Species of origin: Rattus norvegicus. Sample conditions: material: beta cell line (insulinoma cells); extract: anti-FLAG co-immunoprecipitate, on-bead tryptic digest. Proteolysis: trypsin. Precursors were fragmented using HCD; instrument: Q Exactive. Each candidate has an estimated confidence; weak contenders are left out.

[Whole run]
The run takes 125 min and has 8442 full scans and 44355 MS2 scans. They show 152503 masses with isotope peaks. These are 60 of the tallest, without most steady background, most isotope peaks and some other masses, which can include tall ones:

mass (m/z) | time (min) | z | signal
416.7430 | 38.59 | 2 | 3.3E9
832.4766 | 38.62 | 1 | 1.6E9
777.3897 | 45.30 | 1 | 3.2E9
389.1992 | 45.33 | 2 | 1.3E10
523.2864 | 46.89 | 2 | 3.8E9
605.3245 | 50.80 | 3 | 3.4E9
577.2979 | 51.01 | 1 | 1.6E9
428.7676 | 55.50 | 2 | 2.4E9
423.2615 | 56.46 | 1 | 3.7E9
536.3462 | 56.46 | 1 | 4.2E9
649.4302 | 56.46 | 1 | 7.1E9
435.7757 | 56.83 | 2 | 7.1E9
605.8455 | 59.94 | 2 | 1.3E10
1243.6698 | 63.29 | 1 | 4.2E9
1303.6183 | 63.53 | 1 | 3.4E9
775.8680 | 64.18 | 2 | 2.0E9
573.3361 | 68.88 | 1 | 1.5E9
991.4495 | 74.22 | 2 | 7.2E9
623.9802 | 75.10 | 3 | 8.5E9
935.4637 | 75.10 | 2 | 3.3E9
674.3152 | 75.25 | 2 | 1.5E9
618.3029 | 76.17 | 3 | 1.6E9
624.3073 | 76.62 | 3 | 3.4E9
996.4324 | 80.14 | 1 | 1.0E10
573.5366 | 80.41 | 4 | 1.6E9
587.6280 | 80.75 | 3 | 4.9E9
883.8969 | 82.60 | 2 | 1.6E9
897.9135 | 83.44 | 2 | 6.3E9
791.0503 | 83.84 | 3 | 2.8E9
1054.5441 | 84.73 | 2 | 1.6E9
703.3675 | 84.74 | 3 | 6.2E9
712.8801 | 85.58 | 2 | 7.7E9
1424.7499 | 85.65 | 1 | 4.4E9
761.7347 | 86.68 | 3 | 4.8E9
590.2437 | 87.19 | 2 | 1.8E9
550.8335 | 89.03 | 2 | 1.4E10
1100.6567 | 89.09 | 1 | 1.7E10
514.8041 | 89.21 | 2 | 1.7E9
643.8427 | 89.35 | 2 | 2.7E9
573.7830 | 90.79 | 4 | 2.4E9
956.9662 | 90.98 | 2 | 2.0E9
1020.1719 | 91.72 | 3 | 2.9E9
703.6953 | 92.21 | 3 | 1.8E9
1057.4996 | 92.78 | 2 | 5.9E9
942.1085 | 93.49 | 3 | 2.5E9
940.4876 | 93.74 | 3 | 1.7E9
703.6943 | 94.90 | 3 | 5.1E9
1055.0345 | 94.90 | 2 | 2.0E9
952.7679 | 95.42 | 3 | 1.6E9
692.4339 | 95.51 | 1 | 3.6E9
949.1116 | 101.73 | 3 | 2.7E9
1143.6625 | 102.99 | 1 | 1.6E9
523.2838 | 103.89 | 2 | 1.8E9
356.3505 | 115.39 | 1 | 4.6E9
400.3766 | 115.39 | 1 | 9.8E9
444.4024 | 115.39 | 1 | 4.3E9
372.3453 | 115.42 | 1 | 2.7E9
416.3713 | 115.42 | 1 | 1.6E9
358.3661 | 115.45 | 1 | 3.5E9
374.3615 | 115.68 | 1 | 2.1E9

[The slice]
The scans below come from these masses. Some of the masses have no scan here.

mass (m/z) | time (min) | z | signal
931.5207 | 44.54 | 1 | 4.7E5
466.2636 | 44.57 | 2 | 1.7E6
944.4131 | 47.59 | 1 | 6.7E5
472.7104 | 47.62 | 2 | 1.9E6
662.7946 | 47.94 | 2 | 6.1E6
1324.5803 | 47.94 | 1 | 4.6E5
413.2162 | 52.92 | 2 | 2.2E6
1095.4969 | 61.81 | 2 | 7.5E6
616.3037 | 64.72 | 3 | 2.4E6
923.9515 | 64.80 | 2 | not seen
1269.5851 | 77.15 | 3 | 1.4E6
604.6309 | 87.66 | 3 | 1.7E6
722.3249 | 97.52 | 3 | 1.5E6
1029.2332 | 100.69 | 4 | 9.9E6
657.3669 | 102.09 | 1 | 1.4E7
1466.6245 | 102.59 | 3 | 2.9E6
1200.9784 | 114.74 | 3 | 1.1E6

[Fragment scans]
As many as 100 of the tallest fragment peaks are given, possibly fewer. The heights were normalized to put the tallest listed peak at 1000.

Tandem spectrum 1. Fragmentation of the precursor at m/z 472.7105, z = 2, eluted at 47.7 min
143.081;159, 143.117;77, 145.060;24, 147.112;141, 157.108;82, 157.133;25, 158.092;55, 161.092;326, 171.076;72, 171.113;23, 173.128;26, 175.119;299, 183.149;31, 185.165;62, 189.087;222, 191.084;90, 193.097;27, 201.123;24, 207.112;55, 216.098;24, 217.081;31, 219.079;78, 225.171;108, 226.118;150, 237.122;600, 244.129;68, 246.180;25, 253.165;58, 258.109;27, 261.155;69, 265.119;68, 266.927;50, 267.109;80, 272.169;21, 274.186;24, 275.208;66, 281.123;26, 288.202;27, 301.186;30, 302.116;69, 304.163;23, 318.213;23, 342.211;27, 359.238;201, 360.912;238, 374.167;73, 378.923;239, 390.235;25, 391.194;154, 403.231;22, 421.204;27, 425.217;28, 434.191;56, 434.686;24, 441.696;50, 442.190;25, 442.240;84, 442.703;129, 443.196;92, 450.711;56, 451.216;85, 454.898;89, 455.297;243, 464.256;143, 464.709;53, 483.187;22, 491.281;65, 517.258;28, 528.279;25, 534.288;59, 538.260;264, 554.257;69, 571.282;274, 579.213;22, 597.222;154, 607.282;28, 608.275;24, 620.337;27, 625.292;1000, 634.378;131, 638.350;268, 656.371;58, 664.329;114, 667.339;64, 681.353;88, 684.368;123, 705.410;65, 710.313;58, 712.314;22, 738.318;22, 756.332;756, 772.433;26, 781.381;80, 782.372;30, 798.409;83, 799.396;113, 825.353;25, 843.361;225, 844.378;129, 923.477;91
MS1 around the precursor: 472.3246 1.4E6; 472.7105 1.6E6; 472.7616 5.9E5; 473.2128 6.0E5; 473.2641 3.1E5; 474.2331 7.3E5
Ranked matches: {"TSMSFSER": "confident, 99%"}
Ion assignments: 157.108 y1-H2O+; 158.092 y1-NH3+; 161.092 a2+; 171.076 b2-H2O+; 175.119 y1+; 189.087 b2+; 302.116 b3-H2O+; 304.163 y2+; 374.167 y3-NH3+; 391.194 y3+; 538.260 y4+; 607.282 y5-H2O+; 625.292 y5+; 738.318 y6-H2O+; 756.332 y6+; 825.353 y7-H2O+; 843.361 y7+

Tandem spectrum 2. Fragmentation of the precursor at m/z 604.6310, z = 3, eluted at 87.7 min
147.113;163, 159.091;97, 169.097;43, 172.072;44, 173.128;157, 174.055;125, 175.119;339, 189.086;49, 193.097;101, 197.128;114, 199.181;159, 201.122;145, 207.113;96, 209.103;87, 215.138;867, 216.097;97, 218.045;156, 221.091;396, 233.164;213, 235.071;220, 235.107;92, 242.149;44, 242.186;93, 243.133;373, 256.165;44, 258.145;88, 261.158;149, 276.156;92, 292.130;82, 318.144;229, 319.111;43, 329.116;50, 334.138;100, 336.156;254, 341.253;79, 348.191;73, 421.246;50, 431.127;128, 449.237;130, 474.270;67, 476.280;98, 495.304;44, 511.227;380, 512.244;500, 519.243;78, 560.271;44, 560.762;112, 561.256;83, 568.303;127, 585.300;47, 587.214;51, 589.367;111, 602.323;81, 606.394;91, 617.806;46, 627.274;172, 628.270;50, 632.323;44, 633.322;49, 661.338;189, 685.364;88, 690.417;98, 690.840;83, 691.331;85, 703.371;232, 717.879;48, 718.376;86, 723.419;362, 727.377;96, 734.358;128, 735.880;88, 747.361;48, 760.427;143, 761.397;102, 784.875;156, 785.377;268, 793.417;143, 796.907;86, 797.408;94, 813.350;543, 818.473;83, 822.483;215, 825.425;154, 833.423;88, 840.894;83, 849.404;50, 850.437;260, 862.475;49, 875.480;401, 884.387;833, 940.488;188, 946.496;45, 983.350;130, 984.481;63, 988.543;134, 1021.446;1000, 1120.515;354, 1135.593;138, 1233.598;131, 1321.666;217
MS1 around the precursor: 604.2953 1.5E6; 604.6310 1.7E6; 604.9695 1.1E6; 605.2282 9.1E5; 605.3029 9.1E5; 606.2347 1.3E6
Ranked matches: {"LETSFLVHAWDSSYR picked at isotope +1": "confident, 99%"}
Ion assignments: 159.091 immonium W; 175.119 y1+; 215.138 a2+; 243.133 b2+; 318.144 int. TSF-H2O; 336.156 int. TSF; 348.191 int. SFL; 449.237 int. TSFL; 511.227 y8++; 512.244 y4+; 560.271 b5-H2O+; 560.762 y9++; 627.274 y5+; 690.840 y11++; 734.358 y12++; 784.875 y13++; 785.377 y13++ 13C; 813.350 y6+; 840.894 y14-NH3++; 849.404 y14++; 884.387 y7+; 1021.446 y8+; 1120.515 y9+; 1233.598 y10+

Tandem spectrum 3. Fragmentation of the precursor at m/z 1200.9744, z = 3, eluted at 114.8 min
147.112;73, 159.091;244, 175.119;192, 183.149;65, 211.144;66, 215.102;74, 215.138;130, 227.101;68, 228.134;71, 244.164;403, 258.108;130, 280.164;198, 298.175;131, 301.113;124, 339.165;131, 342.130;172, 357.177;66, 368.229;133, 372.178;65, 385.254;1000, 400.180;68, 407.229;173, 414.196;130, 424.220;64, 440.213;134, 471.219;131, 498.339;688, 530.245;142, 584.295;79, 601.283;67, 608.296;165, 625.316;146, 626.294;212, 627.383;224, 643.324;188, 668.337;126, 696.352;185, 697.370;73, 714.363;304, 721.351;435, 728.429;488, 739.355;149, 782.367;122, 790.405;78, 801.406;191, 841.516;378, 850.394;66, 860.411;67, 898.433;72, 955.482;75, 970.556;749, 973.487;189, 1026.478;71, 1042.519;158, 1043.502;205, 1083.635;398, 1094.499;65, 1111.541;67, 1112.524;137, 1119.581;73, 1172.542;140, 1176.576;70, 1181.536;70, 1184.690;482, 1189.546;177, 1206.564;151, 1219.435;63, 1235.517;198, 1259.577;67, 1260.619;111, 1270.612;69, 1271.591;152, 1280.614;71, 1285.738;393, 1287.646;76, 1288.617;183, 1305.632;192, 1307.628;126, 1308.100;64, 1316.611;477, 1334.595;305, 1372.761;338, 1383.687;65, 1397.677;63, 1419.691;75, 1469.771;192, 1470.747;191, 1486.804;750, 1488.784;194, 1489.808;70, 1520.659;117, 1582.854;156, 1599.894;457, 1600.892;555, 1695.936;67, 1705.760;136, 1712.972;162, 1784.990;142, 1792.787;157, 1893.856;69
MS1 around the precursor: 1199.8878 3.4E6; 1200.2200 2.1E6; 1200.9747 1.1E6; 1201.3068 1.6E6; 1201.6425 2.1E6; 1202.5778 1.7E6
Ranked matches: {"GTIEELASNQYVINGEVAILNSTTIEITELPIR": "confident, 99%"}
Ion assignments: 175.119 y1+; 183.149 int. LP-CO; 211.144 int. LP; 215.138 int. TI; 228.134 int. IN; 244.164 a3+; 301.113 int. NGE; 357.177 int. GEVA; 368.229 y3-NH3+; 372.178 int. IEE; 385.254 y3+; 400.180 int. NGEV; 414.196 int. INGE; 498.339 y4+; 530.245 b5+; 625.316 b6-H2O+; 627.383 y5+; 643.324 b6+; 696.352 b7-H2O+; 714.363 b7+; 728.429 y6+; 801.406 b8+; 841.516 y7+; 970.556 y8+; 1026.478 b10-NH3+; 1043.502 b10+; 1083.635 y9+; 1184.690 y10+; 1189.546 b11-NH3+; 1206.564 b11+; 1285.738 y11+; 1288.617 b12-NH3+; 1305.632 b12+; 1372.761 y12+; 1469.771 y13-NH3+; 1486.804 y13+; 1582.854 y14-NH3+; 1599.894 y14+; 1600.892 y14+ 13C; 1695.936 y15-NH3+; 1712.972 y15+

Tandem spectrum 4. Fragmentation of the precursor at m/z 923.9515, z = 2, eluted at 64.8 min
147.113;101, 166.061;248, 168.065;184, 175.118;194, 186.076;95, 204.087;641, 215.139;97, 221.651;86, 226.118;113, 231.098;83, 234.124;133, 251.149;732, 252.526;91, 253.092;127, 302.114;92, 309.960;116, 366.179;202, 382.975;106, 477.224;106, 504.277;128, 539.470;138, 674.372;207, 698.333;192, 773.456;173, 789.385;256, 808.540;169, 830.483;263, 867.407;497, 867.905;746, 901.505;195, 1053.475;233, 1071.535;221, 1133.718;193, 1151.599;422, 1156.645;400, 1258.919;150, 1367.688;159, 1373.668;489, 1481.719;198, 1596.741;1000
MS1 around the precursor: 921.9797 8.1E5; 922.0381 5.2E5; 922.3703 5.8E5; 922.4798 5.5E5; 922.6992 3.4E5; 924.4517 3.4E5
Ranked matches: {"IHDNSESYQVGLSELR": "confident, 99%"}
Ion assignments: 175.118 y1+; 251.149 b2+; 253.092 int. HD; 366.179 b3+; 504.277 y4+; 674.372 y6+; 773.456 y7+; 867.407 y15++; 867.905 y15++ 13C; 901.505 y8+; 1151.599 y10+; 1367.688 y12+; 1481.719 y13+; 1596.741 y14+

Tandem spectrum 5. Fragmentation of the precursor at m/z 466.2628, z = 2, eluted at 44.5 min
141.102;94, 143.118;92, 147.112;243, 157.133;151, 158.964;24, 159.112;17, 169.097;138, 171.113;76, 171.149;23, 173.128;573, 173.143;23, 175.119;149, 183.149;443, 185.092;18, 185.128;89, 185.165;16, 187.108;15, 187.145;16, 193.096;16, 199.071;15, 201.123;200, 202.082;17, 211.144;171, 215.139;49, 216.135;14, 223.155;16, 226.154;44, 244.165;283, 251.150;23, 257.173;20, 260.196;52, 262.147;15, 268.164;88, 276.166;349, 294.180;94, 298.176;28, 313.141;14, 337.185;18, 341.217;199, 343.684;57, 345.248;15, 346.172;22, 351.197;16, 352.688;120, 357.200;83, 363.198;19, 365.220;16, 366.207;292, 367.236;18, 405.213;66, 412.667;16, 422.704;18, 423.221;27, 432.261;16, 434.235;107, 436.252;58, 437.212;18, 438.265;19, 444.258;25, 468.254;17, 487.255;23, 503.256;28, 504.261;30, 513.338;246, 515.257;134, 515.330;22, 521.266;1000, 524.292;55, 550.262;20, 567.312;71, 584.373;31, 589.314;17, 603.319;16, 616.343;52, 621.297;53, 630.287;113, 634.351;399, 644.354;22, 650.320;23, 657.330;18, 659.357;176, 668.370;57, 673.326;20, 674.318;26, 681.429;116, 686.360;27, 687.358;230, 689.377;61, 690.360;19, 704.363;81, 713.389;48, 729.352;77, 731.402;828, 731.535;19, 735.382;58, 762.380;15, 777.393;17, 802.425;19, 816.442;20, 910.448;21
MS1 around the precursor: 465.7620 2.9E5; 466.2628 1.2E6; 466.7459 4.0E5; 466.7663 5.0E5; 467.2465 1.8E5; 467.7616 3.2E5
Ranked matches: {"TVPLSATSR": "confident, 99%"}
Ion assignments: 173.128 a2+; 175.119 y1+; 183.149 int. PL-CO; 201.123 b2+; 211.144 int. PL; 262.147 y2+; 298.176 b3+; 346.172 y3-NH3+; 357.200 y7-H2O++; 363.198 y3+; 366.207 y7++; 434.235 y4+; 503.256 y5-H2O+; 521.266 y5+; 616.343 y6-H2O+; 634.351 y6+; 713.389 y7-H2O+; 731.402 y7+

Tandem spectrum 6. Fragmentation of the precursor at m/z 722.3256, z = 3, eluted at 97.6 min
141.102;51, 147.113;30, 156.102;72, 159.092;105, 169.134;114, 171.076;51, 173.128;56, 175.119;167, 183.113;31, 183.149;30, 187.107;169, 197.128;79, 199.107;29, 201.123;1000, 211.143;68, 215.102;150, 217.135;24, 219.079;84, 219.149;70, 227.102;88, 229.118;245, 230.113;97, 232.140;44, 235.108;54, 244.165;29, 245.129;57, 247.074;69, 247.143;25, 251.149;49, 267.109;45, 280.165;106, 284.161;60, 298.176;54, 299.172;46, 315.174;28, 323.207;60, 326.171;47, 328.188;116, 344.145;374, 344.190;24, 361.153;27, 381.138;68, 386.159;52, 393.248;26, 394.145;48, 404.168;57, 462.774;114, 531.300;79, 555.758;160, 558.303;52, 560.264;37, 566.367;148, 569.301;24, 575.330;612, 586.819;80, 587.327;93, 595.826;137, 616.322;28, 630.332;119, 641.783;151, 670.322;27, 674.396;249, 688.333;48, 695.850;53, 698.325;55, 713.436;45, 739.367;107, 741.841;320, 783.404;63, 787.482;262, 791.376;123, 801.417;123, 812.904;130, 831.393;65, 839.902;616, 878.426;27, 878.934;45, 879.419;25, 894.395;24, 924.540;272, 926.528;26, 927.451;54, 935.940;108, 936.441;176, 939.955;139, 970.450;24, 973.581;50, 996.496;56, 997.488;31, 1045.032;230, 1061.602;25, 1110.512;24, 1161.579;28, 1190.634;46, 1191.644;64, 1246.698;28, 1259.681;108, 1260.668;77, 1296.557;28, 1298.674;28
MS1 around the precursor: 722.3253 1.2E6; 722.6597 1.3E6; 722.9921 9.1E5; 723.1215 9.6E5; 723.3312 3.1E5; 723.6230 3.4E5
Ranked matches: {"DIDM[Oxidation]FSM[Oxidation]CEHHLVPFVGR": "confident, 99%"}
Ion assignments: 175.119 y1+; 201.123 a2+; 229.118 b2+; 232.140 y2+; 344.145 b3+; 386.159 int. EHH-H2O; 404.168 int. EHH; 462.774 y8++; 531.300 y9++; 558.303 y5-NH3+; 575.330 y5+; 586.819 y10-H2O++; 595.826 y10++; 674.396 y6+; 787.482 y7+; 924.540 y8+; 1061.602 y9+; 1190.634 y10+; 1191.644 y10+ 13C

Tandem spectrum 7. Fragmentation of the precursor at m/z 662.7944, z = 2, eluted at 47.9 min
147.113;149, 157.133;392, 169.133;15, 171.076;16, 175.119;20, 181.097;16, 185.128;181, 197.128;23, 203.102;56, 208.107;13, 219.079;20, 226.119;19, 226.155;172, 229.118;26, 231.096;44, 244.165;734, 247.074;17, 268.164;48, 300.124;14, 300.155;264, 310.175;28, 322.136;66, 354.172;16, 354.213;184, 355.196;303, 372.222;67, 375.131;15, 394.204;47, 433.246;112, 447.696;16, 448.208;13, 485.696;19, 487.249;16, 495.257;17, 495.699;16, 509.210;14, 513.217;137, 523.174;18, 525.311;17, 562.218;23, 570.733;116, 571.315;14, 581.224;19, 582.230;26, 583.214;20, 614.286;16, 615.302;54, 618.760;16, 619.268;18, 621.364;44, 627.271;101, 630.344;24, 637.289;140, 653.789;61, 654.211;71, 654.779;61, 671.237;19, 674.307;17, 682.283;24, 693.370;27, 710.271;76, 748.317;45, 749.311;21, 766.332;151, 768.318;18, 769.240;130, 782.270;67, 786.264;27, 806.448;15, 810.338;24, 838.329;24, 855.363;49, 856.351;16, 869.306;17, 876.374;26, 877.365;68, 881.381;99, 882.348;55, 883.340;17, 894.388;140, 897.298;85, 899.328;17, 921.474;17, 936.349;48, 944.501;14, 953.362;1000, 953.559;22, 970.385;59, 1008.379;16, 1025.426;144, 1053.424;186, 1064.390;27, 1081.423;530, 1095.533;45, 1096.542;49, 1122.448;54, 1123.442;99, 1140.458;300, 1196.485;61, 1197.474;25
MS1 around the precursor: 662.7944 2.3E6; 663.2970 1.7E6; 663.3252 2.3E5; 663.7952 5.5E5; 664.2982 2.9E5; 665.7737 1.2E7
Ranked matches: {"ALDMQEGADQPK + a sodium ion in place of a proton (+21.982 Da) (site open)": "probable, 90%"}
Ion assignments: 147.113 y1+; 157.133 a2+; 185.128 b2+; 219.079 int. DM-CO; 226.119 int. QP; 226.155 y2-H2O+; 229.118 int. LD; 244.165 y2+; 247.074 int. DM; 300.155 b3+; 354.213 y3-H2O+; 355.196 y3-NH3+; 372.222 y3+; 375.131 int. DMQ; 447.696 y8++; 487.249 y4+; 513.217 y9++; 562.218 y10-NH3++; 570.733 y10++; 615.302 y6+; 618.760 y11-NH3++; 627.271 y11++; 653.789 precursor-H2O++; 682.283 a6+; 710.271 b6+; 748.317 y7-H2O+; 749.311 y7-NH3+; 766.332 y7+; 810.338 a8+; 838.329 b8+; 876.374 y8-H2O+; 877.365 y8-NH3+; 894.388 y8+; 936.349 b9-NH3+; 953.362 b9+; 1025.426 y9+; 1053.424 a10+; 1064.390 b10-NH3+; 1081.423 b10+; 1122.448 y10-H2O+; 1123.442 y10-NH3+; 1140.458 y10+

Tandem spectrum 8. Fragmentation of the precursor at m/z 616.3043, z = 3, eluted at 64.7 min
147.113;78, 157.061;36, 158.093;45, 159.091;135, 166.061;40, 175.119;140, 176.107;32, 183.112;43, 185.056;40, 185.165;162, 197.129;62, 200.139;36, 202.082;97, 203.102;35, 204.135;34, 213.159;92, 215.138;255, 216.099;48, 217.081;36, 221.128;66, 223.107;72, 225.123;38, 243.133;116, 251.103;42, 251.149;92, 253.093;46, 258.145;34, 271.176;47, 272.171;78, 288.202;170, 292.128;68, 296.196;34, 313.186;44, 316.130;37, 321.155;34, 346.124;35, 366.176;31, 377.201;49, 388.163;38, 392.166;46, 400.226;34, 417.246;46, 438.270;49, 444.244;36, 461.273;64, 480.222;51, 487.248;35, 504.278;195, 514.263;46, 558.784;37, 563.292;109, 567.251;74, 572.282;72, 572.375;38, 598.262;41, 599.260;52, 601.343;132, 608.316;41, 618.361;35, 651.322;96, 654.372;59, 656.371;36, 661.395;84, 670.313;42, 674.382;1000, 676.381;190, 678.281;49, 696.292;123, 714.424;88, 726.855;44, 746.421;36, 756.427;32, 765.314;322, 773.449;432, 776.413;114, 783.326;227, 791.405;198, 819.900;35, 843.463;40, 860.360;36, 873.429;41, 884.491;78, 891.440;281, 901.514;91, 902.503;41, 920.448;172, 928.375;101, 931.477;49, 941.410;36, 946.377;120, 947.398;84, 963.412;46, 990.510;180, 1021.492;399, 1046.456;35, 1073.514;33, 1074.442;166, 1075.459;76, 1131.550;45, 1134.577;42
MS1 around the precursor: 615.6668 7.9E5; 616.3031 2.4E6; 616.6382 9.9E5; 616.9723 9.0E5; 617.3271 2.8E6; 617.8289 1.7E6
The same neutral mass as scan 4, in a different charge state and at about the same time. The peaks in common include that scan's b2+, b3+, y1+, y4+, y6+, y7+ and y8+.
Ranked matches: {"IHDNSESYQVGLSELR": "confident, 99%"}
Ion assignments: 158.093 y1-NH3+; 175.119 y1+; 202.082 int. NS; 215.138 int. EL-CO; 217.081 int. SE; 223.107 int. SY-CO; 225.123 int. EL-H2O; 243.133 int. EL; 251.103 int. SY; 251.149 b2+; 253.093 int. HD; 258.145 int. GLS; 271.176 y2-NH3+; 288.202 y2+; 292.128 int. YQ; 366.176 b3+; 392.166 b7++; 417.246 y3+; 480.222 b4+; 487.248 y4-NH3+; 504.278 y4+; 567.251 b5+; 656.371 y6-H2O+; 674.382 y6+; 678.281 b6-H2O+; 696.292 b6+; 756.427 y7-NH3+; 765.314 b7-H2O+; 773.449 y7+; 783.326 b7+; 901.514 y8+; 928.375 b8-H2O+; 1046.456 a9+; 1074.442 b9+; 1134.577 y10-NH3+

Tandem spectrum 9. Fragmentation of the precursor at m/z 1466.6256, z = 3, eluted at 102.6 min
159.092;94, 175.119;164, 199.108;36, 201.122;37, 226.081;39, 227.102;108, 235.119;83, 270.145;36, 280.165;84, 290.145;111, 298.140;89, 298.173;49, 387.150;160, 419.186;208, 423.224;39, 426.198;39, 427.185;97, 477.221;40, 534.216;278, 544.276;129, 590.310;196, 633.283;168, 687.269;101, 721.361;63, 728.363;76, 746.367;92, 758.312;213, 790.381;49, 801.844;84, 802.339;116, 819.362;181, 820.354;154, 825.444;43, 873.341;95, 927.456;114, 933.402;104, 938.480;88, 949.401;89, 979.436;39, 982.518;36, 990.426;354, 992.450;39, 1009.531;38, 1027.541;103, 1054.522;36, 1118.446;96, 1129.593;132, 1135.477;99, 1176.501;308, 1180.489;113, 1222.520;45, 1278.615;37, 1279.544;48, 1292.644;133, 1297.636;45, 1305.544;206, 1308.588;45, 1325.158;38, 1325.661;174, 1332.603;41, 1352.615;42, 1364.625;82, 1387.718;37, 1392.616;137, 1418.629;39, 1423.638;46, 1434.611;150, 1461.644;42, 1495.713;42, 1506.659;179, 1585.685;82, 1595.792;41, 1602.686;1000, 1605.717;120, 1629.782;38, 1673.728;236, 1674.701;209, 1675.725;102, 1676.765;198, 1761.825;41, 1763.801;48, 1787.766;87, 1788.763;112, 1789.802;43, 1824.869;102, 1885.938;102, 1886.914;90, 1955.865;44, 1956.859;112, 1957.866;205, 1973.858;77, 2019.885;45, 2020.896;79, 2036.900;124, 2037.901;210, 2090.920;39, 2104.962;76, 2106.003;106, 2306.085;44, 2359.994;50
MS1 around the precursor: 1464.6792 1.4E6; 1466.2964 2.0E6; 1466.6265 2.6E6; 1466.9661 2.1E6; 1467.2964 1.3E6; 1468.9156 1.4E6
Ranked matches: {"NQPHIDDEWSGLNGLSSADPSSDWNAPAEEWGNWVDEDR picked at isotope +2": "confident, 98%"}
Ion assignments: 159.092 immonium W; 175.119 y1+; 201.122 int. LS; 226.081 b2-NH3+; 235.119 int. PH; 290.145 y2+; 298.140 int. PAE; 387.150 int. DPSS; 419.186 y3+; 427.185 int. PAEE; 477.221 b4+; 534.216 y4+; 590.310 b5+; 633.283 y5+; 687.269 int. PSSDWN; 801.844 y13++; 802.339 b7-H2O+; 819.362 y6+; 820.354 b7+; 933.402 y7+; 949.401 b8+; 990.426 y8+; 1118.446 b9-NH3+; 1135.477 b9+; 1176.501 y9+; 1180.489 y20++; 1222.520 b10+; 1279.544 b11+; 1305.544 y10+; 1364.625 a12+; 1392.616 b12+; 1434.611 y11+; 1506.659 b13+; 1602.686 y13+; 1673.728 y14+; 1676.765 b15+; 1763.801 b16+; 1787.766 y15+; 1788.763 y32++; 1973.858 y16+; 2019.885 b19-NH3+; 2020.896 b19-NH3+ 13C; 2036.900 b19+; 2037.901 b19+ 13C; 2359.994 y20+

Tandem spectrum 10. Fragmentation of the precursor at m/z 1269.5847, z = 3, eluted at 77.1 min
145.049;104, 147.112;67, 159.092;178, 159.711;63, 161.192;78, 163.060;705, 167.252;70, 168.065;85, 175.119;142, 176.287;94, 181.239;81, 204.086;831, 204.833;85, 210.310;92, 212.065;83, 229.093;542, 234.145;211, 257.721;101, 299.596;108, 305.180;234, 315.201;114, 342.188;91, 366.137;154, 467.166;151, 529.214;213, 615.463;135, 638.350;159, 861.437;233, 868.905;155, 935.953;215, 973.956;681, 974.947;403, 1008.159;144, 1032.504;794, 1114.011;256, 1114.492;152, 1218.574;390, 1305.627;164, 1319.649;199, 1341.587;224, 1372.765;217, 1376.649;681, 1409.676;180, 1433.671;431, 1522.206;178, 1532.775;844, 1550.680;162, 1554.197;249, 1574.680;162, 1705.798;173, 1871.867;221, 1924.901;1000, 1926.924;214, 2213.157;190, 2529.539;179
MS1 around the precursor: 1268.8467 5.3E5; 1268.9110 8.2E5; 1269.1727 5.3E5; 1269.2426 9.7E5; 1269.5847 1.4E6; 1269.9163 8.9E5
Ranked matches: {"NNNWESSANKPVSGWGEGGQSEIGTWGNGGNTNLASK picked at isotope +2": "probable, 85%"}
Ion assignments: 147.112 y1+; 159.092 immonium W; 212.065 b2-NH3+; 229.093 b2+; 234.145 y2+; 305.180 y3+; 529.214 b4+; 861.437 y9+; 1032.504 y11+; 1218.574 y12+; 1376.649 y14+; 1522.206 y31-NH3++; 1705.798 y17+

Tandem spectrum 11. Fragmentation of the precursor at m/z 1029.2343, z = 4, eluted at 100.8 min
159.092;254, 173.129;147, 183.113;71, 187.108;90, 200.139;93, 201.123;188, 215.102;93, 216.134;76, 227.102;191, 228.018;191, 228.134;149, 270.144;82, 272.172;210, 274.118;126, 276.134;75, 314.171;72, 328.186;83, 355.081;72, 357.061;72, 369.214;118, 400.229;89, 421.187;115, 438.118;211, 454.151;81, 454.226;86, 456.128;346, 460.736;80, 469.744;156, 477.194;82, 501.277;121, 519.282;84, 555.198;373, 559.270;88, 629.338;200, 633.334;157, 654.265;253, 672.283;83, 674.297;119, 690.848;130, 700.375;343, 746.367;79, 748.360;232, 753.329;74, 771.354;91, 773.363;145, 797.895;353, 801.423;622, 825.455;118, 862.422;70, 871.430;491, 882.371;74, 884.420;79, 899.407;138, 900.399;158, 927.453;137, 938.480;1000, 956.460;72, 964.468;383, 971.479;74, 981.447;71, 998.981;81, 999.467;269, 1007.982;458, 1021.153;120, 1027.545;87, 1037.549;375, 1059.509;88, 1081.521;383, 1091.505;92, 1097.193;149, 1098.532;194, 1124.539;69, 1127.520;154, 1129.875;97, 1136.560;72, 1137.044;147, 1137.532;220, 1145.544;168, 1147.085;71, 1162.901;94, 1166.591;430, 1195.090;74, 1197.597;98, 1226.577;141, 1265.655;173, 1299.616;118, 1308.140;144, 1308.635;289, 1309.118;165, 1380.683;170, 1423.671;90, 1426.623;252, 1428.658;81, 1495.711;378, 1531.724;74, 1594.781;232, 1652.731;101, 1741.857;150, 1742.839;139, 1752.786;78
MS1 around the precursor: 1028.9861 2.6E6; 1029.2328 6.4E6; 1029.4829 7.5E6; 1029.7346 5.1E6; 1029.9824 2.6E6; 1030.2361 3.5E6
Ranked matches: no confident match

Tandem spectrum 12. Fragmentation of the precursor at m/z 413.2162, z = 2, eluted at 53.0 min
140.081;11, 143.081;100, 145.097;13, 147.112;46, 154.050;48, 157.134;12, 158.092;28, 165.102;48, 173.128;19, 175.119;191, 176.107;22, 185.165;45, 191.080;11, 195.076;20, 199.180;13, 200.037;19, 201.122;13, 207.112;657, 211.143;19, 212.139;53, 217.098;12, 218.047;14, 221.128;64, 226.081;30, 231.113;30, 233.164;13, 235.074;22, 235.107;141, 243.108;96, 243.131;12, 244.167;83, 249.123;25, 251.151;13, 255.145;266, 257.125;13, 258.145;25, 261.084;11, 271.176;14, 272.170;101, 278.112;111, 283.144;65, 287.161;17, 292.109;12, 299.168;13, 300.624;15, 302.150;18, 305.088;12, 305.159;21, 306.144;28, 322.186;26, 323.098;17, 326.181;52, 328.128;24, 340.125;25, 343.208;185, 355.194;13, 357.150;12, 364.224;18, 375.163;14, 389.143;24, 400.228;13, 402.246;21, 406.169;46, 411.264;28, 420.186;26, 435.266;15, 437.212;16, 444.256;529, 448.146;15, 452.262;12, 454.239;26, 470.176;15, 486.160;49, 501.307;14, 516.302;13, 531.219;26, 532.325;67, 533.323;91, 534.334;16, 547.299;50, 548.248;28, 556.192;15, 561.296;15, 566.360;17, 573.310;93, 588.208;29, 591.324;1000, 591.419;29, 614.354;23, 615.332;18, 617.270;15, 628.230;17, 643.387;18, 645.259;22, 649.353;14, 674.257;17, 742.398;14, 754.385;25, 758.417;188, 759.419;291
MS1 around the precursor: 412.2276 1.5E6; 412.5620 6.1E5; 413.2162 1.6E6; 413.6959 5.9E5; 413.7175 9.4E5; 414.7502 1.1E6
Ranked matches: {"AYFTAPR": "confident, 99%"}
Ion assignments: 158.092 y1-NH3+; 175.119 y1+; 207.112 a2+; 217.098 b2-H2O+; 221.128 int. FT-CO; 231.113 int. FT-H2O; 235.107 b2+; 249.123 int. FT; 255.145 y2-NH3+; 272.170 y2+; 287.161 y5-H2O++; 326.181 y3-NH3+; 343.208 y3+; 444.256 y4+; 573.310 y5-H2O+; 591.324 y5+; 754.385 y6+

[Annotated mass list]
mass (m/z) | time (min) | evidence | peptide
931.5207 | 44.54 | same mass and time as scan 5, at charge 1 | TVPLSATSR
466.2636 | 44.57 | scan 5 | TVPLSATSR
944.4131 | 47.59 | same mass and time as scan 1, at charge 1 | TSMSFSER
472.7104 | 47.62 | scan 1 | TSMSFSER
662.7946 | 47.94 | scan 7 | ALDMQEGADQPK with a sodium ion in place of a proton (+21.982 Da); the site is not settled
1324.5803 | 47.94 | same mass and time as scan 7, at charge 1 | ALDMQEGADQPK, carrying a sodium ion in place of a proton (+21.982 Da) at an undetermined site
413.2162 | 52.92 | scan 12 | AYFTAPR
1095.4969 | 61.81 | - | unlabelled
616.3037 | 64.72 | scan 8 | IHDNSESYQVGLSELR
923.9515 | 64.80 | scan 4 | IHDNSESYQVGLSELR
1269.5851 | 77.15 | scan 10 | NNNWESSANKPVSGWGEGGQSEIGTWGNGGNTNLASK picked at isotope +2
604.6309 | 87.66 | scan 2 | LETSFLVHAWDSSYR picked at isotope +1
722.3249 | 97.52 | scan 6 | DIDM[Oxidation]FSM[Oxidation]CEHHLVPFVGR
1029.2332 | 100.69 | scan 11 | unlabelled
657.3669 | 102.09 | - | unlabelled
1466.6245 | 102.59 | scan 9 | NQPHIDDEWSGLNGLSSADPSSDWNAPAEEWGNWVDEDR picked at isotope +2
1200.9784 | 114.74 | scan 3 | GTIEELASNQYVINGEVAILNSTTIEITELPIR